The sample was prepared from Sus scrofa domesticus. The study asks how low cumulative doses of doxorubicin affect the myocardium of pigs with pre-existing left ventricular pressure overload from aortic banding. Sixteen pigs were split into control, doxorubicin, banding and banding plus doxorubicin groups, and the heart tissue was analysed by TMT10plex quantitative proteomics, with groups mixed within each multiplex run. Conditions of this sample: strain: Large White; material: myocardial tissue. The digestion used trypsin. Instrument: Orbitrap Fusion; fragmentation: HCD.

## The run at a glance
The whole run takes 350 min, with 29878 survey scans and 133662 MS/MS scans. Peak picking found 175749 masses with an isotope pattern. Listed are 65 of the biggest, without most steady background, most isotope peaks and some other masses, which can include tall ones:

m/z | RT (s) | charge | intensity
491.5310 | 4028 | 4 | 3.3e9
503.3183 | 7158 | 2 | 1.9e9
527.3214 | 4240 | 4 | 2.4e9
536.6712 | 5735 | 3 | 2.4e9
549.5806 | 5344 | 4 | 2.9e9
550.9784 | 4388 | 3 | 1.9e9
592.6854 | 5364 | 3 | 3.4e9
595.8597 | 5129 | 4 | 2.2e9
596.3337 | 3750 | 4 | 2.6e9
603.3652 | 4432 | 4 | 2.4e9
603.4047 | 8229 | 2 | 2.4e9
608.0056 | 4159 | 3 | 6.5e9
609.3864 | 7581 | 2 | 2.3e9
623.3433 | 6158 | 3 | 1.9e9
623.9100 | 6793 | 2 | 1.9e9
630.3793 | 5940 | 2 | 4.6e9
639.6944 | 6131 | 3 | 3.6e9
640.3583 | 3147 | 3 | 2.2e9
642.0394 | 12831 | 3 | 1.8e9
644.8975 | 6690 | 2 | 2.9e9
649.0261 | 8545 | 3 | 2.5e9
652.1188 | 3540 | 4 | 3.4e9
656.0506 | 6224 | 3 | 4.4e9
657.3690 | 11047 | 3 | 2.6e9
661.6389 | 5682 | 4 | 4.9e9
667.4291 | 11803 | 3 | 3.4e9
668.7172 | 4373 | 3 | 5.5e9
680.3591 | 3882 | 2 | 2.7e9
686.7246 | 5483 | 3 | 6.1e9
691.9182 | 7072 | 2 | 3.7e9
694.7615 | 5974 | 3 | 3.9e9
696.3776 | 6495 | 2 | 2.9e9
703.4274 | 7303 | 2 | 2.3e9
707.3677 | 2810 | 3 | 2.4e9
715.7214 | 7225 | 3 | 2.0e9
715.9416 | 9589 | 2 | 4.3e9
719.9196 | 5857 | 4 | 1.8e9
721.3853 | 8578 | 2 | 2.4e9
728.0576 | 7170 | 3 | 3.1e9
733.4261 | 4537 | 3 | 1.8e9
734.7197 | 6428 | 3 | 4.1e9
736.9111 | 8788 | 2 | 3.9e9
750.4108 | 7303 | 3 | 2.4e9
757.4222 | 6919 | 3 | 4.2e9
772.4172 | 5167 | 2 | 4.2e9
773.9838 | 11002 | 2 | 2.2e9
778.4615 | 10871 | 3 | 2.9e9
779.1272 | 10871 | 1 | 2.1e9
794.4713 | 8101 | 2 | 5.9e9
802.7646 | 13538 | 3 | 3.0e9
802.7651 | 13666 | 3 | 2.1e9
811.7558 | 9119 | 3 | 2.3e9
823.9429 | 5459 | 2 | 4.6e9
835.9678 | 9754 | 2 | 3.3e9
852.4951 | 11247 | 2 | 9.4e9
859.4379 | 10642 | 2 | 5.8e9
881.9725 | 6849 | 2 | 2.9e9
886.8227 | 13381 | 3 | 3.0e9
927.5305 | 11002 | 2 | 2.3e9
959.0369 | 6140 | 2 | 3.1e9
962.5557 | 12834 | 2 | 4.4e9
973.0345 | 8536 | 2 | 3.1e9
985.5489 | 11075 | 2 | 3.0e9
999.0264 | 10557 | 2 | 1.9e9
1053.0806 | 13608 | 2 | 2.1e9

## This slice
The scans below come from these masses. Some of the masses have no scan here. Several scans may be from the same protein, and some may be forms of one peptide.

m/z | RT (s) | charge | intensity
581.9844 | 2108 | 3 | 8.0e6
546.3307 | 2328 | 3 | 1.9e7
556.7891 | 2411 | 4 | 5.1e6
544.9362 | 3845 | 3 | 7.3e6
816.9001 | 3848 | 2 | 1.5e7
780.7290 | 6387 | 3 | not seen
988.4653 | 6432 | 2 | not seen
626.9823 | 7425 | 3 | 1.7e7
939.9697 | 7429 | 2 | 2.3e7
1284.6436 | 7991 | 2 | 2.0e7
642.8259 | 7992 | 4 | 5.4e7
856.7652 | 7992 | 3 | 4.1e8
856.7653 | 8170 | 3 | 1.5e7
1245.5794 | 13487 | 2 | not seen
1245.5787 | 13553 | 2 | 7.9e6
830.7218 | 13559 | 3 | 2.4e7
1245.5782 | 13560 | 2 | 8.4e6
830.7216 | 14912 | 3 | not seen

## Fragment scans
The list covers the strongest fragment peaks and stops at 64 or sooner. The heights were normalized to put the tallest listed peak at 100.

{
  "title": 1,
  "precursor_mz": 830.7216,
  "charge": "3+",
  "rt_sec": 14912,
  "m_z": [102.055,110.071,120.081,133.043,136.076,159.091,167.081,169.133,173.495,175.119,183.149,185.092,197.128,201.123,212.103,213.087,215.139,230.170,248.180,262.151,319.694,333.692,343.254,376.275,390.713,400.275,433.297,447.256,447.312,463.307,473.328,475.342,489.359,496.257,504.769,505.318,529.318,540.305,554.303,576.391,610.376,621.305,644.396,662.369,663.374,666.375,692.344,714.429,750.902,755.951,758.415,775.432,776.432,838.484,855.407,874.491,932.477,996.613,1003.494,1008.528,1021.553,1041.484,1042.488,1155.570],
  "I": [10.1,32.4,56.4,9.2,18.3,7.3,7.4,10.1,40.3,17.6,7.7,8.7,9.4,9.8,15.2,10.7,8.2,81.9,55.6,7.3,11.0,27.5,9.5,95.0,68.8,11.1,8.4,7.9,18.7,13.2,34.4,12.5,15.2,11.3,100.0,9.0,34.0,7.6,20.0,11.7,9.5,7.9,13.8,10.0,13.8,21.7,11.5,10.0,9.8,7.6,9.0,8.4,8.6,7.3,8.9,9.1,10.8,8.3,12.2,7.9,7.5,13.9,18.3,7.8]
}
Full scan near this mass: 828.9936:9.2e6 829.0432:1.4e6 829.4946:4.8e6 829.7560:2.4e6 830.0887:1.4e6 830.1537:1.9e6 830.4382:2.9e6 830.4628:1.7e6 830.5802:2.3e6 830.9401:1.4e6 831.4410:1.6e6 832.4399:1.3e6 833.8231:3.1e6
Plausible peptides: {"(+229.16)-DEFAYC(+57.02)LGC(+57.02)FC(+57.02)DLYAK(+229.16)": 0.90}
From: Four and a half LIM domains 2 (A0A8D0RCU1)
Matched peaks:
* 102.06 = imm(E)
* 120.08 = imm(F)
* 133.04 = imm(C(cam))
* 136.08 = imm(Y)
* 230.17 = cleaved tag
* 376.28 = y1
* 447.31 = y2
* 610.38 = y3
* 621.31 = b3
* 692.34 = b4
* 838.48 = y5
* 855.41 = b5

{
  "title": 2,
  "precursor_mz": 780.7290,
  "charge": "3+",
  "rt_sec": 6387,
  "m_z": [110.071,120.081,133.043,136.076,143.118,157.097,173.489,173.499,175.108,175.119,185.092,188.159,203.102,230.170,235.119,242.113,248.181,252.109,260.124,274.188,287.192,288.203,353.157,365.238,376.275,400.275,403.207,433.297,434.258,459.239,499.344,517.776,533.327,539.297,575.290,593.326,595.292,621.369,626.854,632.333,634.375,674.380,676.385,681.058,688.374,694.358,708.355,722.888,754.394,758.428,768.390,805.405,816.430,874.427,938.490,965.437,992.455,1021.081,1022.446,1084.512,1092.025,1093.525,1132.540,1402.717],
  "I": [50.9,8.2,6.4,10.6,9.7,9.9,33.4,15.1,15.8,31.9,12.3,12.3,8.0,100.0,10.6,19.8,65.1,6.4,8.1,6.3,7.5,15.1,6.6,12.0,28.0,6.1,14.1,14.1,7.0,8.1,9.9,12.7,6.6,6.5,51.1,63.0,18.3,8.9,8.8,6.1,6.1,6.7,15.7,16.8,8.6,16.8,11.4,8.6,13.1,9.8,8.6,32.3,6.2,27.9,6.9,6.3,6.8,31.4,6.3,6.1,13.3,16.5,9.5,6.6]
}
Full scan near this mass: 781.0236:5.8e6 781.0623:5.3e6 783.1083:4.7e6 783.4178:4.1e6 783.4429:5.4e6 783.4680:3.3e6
Plausible peptides: {"(+229.16)-GFVTERDDILC(+57.02)PDC(+57.02)GK(+229.16)": 0.99}
From: Four and a half LIM domains 2 (A0A8D0RCU1)
Matched peaks:
* 120.08 = imm(F)
* 133.04 = imm(C(cam))
* 230.17 = cleaved tag
* 287.19 = b1
* 376.28 = y1
* 403.21 = y5++
* 433.30 = y2
* 434.26 = b2
* 517.78 = b7++
* 533.33 = b3
* 575.29 = b8++
* 593.33 = y3
* 634.38 = b4
* 688.37 = b10++
* 708.36 = y4
* 768.39 = b11++
* 805.41 = y5
* 874.43 = b13++
* 965.44 = y6
* 1132.54 = b8-NH3

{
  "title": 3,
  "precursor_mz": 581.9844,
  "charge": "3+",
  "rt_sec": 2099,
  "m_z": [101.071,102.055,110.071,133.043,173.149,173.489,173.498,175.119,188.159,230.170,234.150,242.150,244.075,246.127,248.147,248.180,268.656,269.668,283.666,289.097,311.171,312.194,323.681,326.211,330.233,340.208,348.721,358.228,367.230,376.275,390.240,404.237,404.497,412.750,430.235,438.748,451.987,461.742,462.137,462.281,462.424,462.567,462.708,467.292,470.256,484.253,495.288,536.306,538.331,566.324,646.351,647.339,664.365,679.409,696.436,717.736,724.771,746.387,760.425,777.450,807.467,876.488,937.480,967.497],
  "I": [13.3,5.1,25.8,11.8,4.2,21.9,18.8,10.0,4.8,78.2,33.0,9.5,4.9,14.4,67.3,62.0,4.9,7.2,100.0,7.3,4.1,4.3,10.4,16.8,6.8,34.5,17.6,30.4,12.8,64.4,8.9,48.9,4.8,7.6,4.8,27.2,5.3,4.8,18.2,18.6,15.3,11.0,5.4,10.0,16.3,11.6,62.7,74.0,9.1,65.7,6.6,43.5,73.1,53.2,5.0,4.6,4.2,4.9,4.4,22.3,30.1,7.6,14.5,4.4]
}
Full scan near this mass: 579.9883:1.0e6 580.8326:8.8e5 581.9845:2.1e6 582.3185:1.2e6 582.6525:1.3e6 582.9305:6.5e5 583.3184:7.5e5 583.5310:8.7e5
Plausible peptides: {"(+229.16)-QHALQC(+57.02)IQC(+57.02)K(+229.16)": 0.99}
From: Four and a half LIM domains 2 (A0A8D0RCU1)
Matched peaks:
* 101.07 = imm(Q)
* 110.07 = imm(H)
* 133.04 = imm(C(cam))
* 230.17 = cleaved tag
* 242.15 = int. LQ
* 248.15 = b2++
* 268.66 = y2++
* 283.67 = b3++
* 289.10 = int. QC(+57.02)
* 330.23 = a1
* 340.21 = b4++
* 358.23 = b1
* 376.28 = y1
* 404.24 = b5++
* 467.29 = a2
* 484.25 = b6++
* 495.29 = b2
* 536.31 = y2
* 538.33 = a3
* 566.32 = b3
* 646.35 = y3-H2O
* 647.34 = y3-NH3
* 664.37 = y3
* 679.41 = b4
* 760.43 = y4-NH3
* 777.45 = y4
* 807.47 = b5
* 937.48 = y5
* 967.50 = b6

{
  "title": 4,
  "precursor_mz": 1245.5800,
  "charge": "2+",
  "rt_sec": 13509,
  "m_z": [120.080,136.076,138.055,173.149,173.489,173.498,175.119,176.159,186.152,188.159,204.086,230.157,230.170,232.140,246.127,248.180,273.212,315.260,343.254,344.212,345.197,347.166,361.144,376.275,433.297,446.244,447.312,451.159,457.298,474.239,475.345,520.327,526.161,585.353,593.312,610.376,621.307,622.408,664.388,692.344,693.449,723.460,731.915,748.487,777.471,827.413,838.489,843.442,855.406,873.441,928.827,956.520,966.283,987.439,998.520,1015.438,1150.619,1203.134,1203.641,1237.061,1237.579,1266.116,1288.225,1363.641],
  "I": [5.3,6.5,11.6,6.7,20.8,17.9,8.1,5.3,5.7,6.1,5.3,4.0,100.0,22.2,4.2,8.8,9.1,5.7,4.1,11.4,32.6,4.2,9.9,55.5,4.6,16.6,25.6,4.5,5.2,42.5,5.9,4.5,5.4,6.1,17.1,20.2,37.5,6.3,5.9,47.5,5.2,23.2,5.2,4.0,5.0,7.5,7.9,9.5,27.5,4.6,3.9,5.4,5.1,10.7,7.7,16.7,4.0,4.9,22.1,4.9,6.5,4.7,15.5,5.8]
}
Same neutral mass as scan 1, at another charge, but 23 min earlier. Recurring here: that scan's b3, b4, b5, y1, y2, y3 and y5.
Plausible peptides: {"(+229.16)-DEFAYC(+57.02)LGC(+57.02)FC(+57.02)DLYAK(+229.16)": 0.99}
From: Four and a half LIM domains 2 (A0A8D0RCU1)
Matched peaks:
* 120.08 = imm(F)
* 136.08 = imm(Y)
* 230.17 = cleaved tag
* 345.20 = b1
* 376.28 = y1
* 446.24 = a2
* 447.31 = y2
* 474.24 = b2
* 593.31 = a3
* 610.38 = y3
* 621.31 = b3
* 692.34 = b4
* 723.46 = y4
* 827.41 = a5
* 838.49 = y5
* 855.41 = b5
* 987.44 = a6
* 998.52 = y6
* 1015.44 = b6
* 1237.06 = precursor-NH3++

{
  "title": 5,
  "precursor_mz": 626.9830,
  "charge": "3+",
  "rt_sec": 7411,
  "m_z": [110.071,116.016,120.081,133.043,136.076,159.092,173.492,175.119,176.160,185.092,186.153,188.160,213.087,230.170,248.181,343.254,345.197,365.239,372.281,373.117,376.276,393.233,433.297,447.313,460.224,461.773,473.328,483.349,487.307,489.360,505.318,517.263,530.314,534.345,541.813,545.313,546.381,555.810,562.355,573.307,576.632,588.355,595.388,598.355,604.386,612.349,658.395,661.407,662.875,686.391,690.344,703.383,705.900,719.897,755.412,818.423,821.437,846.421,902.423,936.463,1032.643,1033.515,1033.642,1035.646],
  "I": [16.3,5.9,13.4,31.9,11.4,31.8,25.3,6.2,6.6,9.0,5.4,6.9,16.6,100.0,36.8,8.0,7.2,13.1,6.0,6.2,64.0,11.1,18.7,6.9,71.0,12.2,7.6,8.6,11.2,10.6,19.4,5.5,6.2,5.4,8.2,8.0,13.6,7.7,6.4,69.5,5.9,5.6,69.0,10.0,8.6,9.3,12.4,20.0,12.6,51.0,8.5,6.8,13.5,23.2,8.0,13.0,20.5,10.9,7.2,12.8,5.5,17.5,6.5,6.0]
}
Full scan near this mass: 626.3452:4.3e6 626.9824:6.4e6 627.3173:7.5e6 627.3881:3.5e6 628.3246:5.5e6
Plausible peptides: {"(+229.16)-DDILC(+57.02)PDC(+57.02)GK(+229.16)DI": 0.99}
From: Four and a half LIM domains 2 (A0A8D0RCU1)
Matched peaks:
* 133.04 = imm(C(cam))
* 230.17 = cleaved tag
* 345.20 = b1
* 373.12 = int. C(+57.02)PD
* 460.22 = b2
* 517.26 = y7++
* 530.31 = int. GK(+229.16)D
* 545.31 = a3
* 573.31 = b3
* 604.39 = y3
* 658.40 = a4
* 661.41 = y4
* 686.39 = b4
* 690.34 = int. DC(+57.02)GK(+229.16)
* 818.42 = a5
* 821.44 = y5
* 846.42 = b5
* 902.42 = int. PDC(+57.02)GK(+229.16)D
* 936.46 = y6
* 1033.52 = y7

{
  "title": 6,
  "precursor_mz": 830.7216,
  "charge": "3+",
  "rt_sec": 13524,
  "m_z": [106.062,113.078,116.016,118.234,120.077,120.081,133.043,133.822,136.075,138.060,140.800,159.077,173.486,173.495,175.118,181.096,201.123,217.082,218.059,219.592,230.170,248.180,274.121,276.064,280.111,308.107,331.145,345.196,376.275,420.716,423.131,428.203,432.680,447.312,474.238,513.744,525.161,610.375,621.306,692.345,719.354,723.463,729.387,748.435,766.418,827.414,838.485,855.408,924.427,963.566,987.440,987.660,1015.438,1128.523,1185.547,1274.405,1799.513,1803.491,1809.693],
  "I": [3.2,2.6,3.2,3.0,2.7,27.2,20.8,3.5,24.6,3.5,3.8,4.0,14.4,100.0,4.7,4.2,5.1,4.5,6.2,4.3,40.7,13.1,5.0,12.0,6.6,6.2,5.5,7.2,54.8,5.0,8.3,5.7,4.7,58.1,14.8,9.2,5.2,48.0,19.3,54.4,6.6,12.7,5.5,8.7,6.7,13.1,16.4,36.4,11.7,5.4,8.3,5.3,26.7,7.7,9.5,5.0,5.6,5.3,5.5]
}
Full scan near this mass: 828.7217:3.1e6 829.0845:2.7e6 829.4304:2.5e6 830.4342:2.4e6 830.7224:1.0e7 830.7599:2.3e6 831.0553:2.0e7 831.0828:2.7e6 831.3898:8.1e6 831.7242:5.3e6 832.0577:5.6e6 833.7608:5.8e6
Same precursor as scan 1, but 23 min earlier. Recurring here: scan 1's b3, b4, b5, y1, y2, y3 and y5.
Plausible peptides: {"(+229.16)-DEFAYC(+57.02)LGC(+57.02)FC(+57.02)DLYAK(+229.16)": 0.99}
From: Four and a half LIM domains 2 (A0A8D0RCU1)
Matched peaks:
* 120.08 = imm(F)
* 133.04 = imm(C(cam))
* 136.08 = imm(Y)
* 218.06 = int. GC(+57.02)
* 230.17 = cleaved tag
* 274.12 = int. C(+57.02)L
* 276.06 = int. C(+57.02)D
* 280.11 = int. C(+57.02)F-CO
* 308.11 = int. C(+57.02)F
* 331.15 = int. C(+57.02)LG
* 345.20 = b1
* 376.28 = y1
* 423.13 = int. FC(+57.02)D
* 447.31 = y2
* 474.24 = b2
* 525.16 = int. GC(+57.02)FC(+57.02)
* 610.38 = y3
* 621.31 = b3
* 692.35 = b4
* 723.46 = y4
* 827.41 = a5
* 838.49 = y5
* 855.41 = b5
* 987.44 = a6
* 1015.44 = b6
* 1128.52 = b7
* 1185.55 = b8

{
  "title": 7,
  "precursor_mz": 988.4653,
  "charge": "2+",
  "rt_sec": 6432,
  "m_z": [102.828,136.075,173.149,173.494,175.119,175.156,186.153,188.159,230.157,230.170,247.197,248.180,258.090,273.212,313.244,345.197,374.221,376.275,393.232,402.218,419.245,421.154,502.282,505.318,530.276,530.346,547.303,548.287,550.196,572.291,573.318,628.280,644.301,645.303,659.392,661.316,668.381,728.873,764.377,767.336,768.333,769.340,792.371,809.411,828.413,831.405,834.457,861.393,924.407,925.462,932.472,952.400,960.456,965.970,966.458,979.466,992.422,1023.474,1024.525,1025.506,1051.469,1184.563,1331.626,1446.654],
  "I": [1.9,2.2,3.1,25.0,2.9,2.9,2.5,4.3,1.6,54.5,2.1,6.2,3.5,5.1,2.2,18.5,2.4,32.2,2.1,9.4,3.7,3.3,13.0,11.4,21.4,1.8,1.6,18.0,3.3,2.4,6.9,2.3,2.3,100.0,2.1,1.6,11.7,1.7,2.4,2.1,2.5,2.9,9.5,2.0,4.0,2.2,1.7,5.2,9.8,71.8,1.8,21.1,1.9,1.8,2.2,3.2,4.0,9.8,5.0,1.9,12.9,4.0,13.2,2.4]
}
Plausible peptides: {"(+229.16)-DGQN(+0.98)FC(+57.02)VPC(+57.02)YEK(+229.16)": 0.99}
From: Four and a half LIM domains 2 (A0A8D0RCU1)
Matched peaks:
* 136.08 = imm(Y)
* 230.17 = cleaved tag
* 258.09 = int. PC(+57.02)
* 345.20 = b1
* 374.22 = a2
* 376.28 = y1
* 402.22 = b2
* 421.15 = int. PC(+57.02)Y
* 502.28 = a3
* 505.32 = y2
* 530.28 = b3
* 550.20 = int. PC(+57.02)YE
* 628.28 = b4-NH3
* 645.30 = b4
* 668.38 = y3
* 764.38 = a5
* 792.37 = b5
* 828.41 = y4
* 924.41 = a6
* 925.46 = y5
* 952.40 = b6
* 979.47 = precursor-H2O++
* 1023.47 = a7
* 1024.53 = y6
* 1051.47 = b7
* 1184.56 = y7
* 1331.63 = y8
* 1446.65 = y9

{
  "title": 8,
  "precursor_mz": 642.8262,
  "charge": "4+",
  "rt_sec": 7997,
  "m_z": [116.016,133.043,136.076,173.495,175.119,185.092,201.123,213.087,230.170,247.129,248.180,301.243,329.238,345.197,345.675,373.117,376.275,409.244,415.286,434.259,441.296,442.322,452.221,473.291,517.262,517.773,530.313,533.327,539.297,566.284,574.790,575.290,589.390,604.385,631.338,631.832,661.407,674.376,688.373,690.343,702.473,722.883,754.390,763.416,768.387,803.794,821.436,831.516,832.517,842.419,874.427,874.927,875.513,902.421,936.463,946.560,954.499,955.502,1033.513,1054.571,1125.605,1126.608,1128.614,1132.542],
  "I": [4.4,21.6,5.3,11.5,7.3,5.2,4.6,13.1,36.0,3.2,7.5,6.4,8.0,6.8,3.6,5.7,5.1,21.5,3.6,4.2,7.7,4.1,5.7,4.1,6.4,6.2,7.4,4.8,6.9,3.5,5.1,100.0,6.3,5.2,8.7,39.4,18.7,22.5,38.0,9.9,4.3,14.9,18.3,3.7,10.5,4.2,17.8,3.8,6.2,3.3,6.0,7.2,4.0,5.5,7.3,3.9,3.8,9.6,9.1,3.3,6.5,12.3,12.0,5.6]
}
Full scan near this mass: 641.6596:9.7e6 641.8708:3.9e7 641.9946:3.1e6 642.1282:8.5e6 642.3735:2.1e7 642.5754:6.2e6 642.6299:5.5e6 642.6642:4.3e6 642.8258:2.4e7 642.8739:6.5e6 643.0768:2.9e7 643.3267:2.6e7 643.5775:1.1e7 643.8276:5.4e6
Relative to scan 2, this peptide measures about 228.11 Da heavier. The peaks in common include that scan's b2, b3, b7++, b8++, b10++, b11++ and b13++. Shifted by that mass: that scan's y1 to 604.39 (y3 here), y2 to 661.41 (y4 here), y3 to 821.44 (y5 here), y4 to 936.46 (y6 here), y5 to 1033.51 (y7 here).
Plausible peptides: {"(+229.16)-GFVTERDDILC(+57.02)PDC(+57.02)GK(+229.16)DI": 0.99}
From: Four and a half LIM domains 2 (A0A8D0RCU1)
Matched peaks:
* 133.04 = imm(C(cam))
* 185.09 = int. PD-CO
* 201.12 = int. VT
* 213.09 = int. PD
* 230.17 = cleaved tag
* 247.13 = y2
* 373.12 = int. C(+57.02)PD
* 415.29 = int. GK(+229.16)
* 434.26 = b2
* 473.29 = int. K(+229.16)D
* 517.26 = y7++
* 517.77 = b7++
* 530.31 = int. GK(+229.16)D
* 533.33 = b3
* 566.28 = b8-H2O++
* 575.29 = b8++
* 604.39 = y3
* 631.83 = b9++
* 661.41 = y4
* 688.37 = b10++
* 690.34 = int. DC(+57.02)GK(+229.16)
* 763.42 = b5
* 768.39 = b11++
* 821.44 = y5
* 874.43 = b13++
* 874.93 = b13++ iso1
* 902.42 = int. PDC(+57.02)GK(+229.16)D
* 936.46 = y6
* 1033.51 = y7
* 1132.54 = b8-NH3

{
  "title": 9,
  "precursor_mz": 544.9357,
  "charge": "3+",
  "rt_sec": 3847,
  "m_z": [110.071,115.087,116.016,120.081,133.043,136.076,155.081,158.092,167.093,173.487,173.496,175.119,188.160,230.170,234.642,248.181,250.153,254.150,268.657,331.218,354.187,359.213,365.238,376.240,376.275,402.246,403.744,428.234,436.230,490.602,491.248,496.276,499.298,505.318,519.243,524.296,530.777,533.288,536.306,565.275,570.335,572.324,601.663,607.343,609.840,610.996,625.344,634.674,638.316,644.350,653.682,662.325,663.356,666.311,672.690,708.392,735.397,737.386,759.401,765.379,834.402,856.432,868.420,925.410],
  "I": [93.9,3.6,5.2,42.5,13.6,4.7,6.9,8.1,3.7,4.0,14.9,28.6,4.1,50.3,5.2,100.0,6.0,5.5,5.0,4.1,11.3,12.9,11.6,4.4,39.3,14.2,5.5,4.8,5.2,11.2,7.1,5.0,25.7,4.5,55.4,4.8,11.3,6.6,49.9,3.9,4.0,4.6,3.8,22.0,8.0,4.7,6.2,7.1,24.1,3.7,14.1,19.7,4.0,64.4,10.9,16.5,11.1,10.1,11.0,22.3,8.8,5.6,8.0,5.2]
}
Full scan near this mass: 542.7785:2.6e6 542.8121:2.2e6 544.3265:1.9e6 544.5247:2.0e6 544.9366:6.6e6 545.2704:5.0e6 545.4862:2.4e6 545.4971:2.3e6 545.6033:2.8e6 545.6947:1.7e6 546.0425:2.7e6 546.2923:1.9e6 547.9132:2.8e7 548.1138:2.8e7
Plausible peptides: {"(+229.16)-EC(+57.02)FVC(+57.02)TAC(+57.02)K(+229.16)": 0.99}
From: Four and a half LIM domains 2 (A0A8D0RCU1)
Matched peaks:
* 120.08 = imm(F)
* 133.04 = imm(C(cam))
* 230.17 = cleaved tag
* 268.66 = y2++
* 331.22 = a1
* 359.21 = b1
* 376.28 = y1
* 491.25 = a2
* 519.24 = b2
* 536.31 = y2
* 607.34 = y3
* 638.32 = a3
* 666.31 = b3
* 708.39 = y4
* 737.39 = a4
* 765.38 = b4
* 868.42 = y5
* 925.41 = b5

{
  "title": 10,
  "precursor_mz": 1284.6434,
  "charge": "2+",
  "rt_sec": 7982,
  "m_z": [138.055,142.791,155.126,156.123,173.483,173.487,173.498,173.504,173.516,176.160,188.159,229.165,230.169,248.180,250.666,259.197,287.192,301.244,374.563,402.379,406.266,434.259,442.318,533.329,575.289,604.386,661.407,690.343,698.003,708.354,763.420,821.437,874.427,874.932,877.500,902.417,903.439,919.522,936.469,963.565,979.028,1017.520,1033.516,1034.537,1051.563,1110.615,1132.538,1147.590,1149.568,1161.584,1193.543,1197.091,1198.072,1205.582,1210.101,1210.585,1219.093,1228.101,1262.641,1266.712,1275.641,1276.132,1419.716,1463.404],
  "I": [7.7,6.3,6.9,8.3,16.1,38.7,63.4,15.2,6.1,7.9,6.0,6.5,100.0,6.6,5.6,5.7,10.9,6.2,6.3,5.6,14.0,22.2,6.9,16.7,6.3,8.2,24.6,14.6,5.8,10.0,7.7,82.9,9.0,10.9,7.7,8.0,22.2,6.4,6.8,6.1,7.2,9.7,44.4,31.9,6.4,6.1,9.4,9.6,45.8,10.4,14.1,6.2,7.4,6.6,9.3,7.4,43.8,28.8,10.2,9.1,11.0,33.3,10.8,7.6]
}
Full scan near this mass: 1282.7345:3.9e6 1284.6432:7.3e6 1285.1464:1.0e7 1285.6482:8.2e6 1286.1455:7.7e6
The same neutral mass as scan 8, at another charge and at about the same time. The peaks in common include that scan's b3, b5, b13++, y3, y4, y5, y6 and y7.
Plausible peptides: {"(+229.16)-GFVTERDDILC(+57.02)PDC(+57.02)GK(+229.16)DI": 0.99}
From: Four and a half LIM domains 2 (A0A8D0RCU1)
Matched peaks:
* 230.17 = cleaved tag
* 259.20 = a1
* 287.19 = b1
* 406.27 = a2
* 434.26 = b2
* 533.33 = b3
* 604.39 = y3
* 661.41 = y4
* 690.34 = int. DC(+57.02)GK(+229.16)
* 763.42 = b5
* 821.44 = y5
* 874.43 = b13++
* 874.93 = b13++ iso1
* 902.42 = int. PDC(+57.02)GK(+229.16)D
* 903.44 = y13++
* 919.52 = b6
* 936.47 = y6
* 1017.52 = b7-NH3
* 1033.52 = y7
* 1034.54 = b7
* 1132.54 = b8-NH3
* 1149.57 = b8
* 1161.58 = b16++
* 1193.54 = y8
* 1210.10 = b17-H2O++
* 1210.59 = b17-NH3++
* 1219.09 = b17++
* 1262.64 = b9
* 1275.64 = precursor-H2O++
* 1276.13 = precursor-NH3++
* 1419.72 = y10

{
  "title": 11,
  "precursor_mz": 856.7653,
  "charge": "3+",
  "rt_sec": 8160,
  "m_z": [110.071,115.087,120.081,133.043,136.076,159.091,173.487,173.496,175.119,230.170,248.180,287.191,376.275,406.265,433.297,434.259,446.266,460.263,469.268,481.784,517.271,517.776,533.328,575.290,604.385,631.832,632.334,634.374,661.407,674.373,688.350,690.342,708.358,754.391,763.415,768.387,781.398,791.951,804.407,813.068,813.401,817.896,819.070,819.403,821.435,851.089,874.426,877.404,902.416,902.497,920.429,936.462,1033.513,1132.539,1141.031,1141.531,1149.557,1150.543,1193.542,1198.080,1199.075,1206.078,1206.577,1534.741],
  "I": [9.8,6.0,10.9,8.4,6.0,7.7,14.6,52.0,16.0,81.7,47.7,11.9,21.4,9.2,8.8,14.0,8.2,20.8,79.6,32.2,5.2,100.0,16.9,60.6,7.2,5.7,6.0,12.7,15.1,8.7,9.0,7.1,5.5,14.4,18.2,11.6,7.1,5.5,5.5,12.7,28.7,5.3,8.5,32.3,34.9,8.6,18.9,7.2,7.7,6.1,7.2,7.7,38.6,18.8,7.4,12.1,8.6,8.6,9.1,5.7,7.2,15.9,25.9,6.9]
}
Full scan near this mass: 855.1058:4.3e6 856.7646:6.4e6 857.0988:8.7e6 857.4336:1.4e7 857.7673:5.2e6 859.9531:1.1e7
The same neutral mass as scan 8, at another charge, but 3 min later. Shared peaks include that scan's b9++, b11++, b13++, y3, y4, y5, y6 and y7.
Plausible peptides: {"(+229.16)-GFVTERDDILC(+57.02)PDC(+57.02)GK(+229.16)DI": 0.99}
From: Four and a half LIM domains 2 (A0A8D0RCU1)
Matched peaks:
* 120.08 = imm(F)
* 133.04 = imm(C(cam))
* 230.17 = cleaved tag
* 287.19 = b1
* 406.27 = a2
* 434.26 = b2
* 460.26 = b6++
* 517.78 = b7++
* 533.33 = b3
* 575.29 = b8++
* 604.39 = y3
* 631.83 = b9++
* 632.33 = b9++ iso1
* 634.37 = b4
* 661.41 = y4
* 690.34 = int. DC(+57.02)GK(+229.16)
* 763.42 = b5
* 768.39 = b11++
* 804.41 = y5-NH3
* 821.44 = y5
* 851.09 = precursor-NH3+++
* 874.43 = b13++
* 902.42 = int. PDC(+57.02)GK(+229.16)D
* 902.50 = b6-NH3
* 936.46 = y6
* 1033.51 = y7
* 1132.54 = b8-NH3
* 1193.54 = y8
* 1534.74 = y11

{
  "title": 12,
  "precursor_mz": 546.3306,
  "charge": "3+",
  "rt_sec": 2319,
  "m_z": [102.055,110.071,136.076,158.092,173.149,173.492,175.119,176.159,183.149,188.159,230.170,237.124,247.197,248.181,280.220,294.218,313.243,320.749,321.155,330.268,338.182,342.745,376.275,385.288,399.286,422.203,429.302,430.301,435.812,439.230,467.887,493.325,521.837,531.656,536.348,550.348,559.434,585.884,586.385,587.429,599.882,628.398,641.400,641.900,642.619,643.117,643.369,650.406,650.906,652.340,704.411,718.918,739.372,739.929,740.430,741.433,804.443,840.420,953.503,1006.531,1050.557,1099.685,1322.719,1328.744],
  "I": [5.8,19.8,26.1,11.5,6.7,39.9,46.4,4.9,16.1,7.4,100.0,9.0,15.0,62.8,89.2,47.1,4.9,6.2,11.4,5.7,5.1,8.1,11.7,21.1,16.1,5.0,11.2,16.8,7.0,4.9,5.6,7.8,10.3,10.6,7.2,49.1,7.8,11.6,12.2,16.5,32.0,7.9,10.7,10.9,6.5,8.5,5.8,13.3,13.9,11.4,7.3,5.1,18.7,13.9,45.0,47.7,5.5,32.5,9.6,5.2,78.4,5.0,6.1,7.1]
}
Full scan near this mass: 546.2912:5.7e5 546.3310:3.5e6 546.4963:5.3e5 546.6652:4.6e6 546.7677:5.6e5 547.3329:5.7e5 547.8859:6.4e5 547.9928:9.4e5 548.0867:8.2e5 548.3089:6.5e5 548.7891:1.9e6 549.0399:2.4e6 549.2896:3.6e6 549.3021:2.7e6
Plausible peptides: {"(+229.16)-K(+229.16)PITSGGVTYR": 0.99}
From: Four and a half LIM domains 2 (A0A8D0RCU1)
Matched peaks:
* 136.08 = imm(Y)
* 158.09 = y1-NH3
* 175.12 = y1
* 230.17 = cleaved tag
* 294.22 = b1++
* 321.16 = y2-NH3
* 338.18 = y2
* 342.75 = b2++
* 399.29 = b3++
* 422.20 = y3-NH3
* 439.23 = y3
* 493.33 = b5++
* 521.84 = b6++
* 550.35 = b7++
* 559.43 = a1
* 587.43 = b1
* 599.88 = b8++
* 641.40 = b9-H2O++
* 641.90 = b9-H2O++ iso1
* 650.41 = b9++
* 650.91 = b9++ iso1
* 652.34 = y6
* 739.37 = y7
* 840.42 = y8
* 953.50 = y9
* 1050.56 = y10
* 1099.69 = b7

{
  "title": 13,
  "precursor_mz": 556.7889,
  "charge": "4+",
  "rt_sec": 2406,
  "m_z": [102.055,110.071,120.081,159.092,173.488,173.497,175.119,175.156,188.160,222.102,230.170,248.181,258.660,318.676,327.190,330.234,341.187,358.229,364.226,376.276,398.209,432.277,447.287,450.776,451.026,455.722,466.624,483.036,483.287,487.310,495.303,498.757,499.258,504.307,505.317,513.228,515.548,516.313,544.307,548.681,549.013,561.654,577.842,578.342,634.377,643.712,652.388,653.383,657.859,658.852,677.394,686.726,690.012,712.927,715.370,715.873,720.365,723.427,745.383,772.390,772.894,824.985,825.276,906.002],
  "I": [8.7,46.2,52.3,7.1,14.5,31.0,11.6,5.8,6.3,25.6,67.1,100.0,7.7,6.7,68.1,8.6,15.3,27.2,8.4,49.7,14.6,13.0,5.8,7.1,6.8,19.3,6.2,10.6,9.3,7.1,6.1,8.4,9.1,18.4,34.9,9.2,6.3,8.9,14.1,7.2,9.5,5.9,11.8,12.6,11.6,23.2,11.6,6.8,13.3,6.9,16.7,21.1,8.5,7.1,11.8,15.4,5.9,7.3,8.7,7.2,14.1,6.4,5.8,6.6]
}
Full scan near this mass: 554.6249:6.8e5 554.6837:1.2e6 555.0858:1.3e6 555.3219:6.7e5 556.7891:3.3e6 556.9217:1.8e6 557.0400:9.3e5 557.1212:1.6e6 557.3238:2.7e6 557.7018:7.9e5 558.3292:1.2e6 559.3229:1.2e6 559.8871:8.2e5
Plausible peptides: {"(+229.16)-QWHNDC(+57.02)FNC(+57.02)K(+229.16)K(+229.16)": 0.99}
From: Four and a half LIM domains 2 (A0A8D0RCU1)
Matched peaks:
* 110.07 = imm(H)
* 120.08 = imm(F)
* 159.09 = imm(W)
* 230.17 = cleaved tag
* 330.23 = a1
* 341.19 = b3++
* 358.23 = b1
* 376.28 = y1
* 398.21 = b4++
* 447.29 = y3++
* 455.72 = b5++
* 504.31 = y4++
* 516.31 = a2
* 544.31 = b2
* 577.84 = y5++
* 578.34 = y5++ iso1
* 657.86 = y6++
* 715.37 = y7++
* 715.87 = y7++ iso1
* 772.39 = y8++

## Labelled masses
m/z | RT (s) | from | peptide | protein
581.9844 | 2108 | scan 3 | (+229.16)-QHALQC(+57.02)IQC(+57.02)K(+229.16) | Four and a half LIM domains 2 (A0A8D0RCU1)
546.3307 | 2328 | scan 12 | (+229.16)-K(+229.16)PITSGGVTYR | Four and a half LIM domains 2 (A0A8D0RCU1)
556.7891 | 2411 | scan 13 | (+229.16)-QWHNDC(+57.02)FNC(+57.02)K(+229.16)K(+229.16) | Four and a half LIM domains 2 (A0A8D0RCU1)
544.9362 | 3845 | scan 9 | (+229.16)-EC(+57.02)FVC(+57.02)TAC(+57.02)K(+229.16) | Four and a half LIM domains 2 (A0A8D0RCU1)
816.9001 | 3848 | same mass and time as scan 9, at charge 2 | (+229.16)-EC(+57.02)FVC(+57.02)TAC(+57.02)K(+229.16) | Four and a half LIM domains 2 (A0A8D0RCU1)
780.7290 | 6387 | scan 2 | (+229.16)-GFVTERDDILC(+57.02)PDC(+57.02)GK(+229.16) | Four and a half LIM domains 2 (A0A8D0RCU1)
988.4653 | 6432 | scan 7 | (+229.16)-DGQN(+0.98)FC(+57.02)VPC(+57.02)YEK(+229.16) | Four and a half LIM domains 2 (A0A8D0RCU1)
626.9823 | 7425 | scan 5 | (+229.16)-DDILC(+57.02)PDC(+57.02)GK(+229.16)DI | Four and a half LIM domains 2 (A0A8D0RCU1)
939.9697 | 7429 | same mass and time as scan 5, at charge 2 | (+229.16)-DDILC(+57.02)PDC(+57.02)GK(+229.16)DI | Four and a half LIM domains 2 (A0A8D0RCU1)
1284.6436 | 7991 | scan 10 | (+229.16)-GFVTERDDILC(+57.02)PDC(+57.02)GK(+229.16)DI | Four and a half LIM domains 2 (A0A8D0RCU1)
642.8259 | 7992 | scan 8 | (+229.16)-GFVTERDDILC(+57.02)PDC(+57.02)GK(+229.16)DI | Four and a half LIM domains 2 (A0A8D0RCU1)
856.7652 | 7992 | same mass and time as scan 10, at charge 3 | (+229.16)-GFVTERDDILC(+57.02)PDC(+57.02)GK(+229.16)DI | Four and a half LIM domains 2 (A0A8D0RCU1)
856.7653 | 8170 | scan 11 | (+229.16)-GFVTERDDILC(+57.02)PDC(+57.02)GK(+229.16)DI | Four and a half LIM domains 2 (A0A8D0RCU1)
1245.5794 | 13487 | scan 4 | (+229.16)-DEFAYC(+57.02)LGC(+57.02)FC(+57.02)DLYAK(+229.16) | Four and a half LIM domains 2 (A0A8D0RCU1)
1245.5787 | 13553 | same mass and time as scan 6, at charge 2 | (+229.16)-DEFAYC(+57.02)LGC(+57.02)FC(+57.02)DLYAK(+229.16) | Four and a half LIM domains 2 (A0A8D0RCU1)
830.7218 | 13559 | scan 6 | (+229.16)-DEFAYC(+57.02)LGC(+57.02)FC(+57.02)DLYAK(+229.16) | Four and a half LIM domains 2 (A0A8D0RCU1)
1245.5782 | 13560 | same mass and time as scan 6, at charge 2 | (+229.16)-DEFAYC(+57.02)LGC(+57.02)FC(+57.02)DLYAK(+229.16) | Four and a half LIM domains 2 (A0A8D0RCU1)
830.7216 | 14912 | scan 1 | (+229.16)-DEFAYC(+57.02)LGC(+57.02)FC(+57.02)DLYAK(+229.16) | Four and a half LIM domains 2 (A0A8D0RCU1)

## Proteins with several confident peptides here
- Scans 1, 2, 3, 4, 5, 6, 7, 8, 9, 10, 11, 12 and 13: 9 peptides of Four and a half LIM domains 2 (A0A8D0RCU1). These scans cover residues 199-231, 238-246, 258-273, 297-307 and 316-333 of its 333 residues.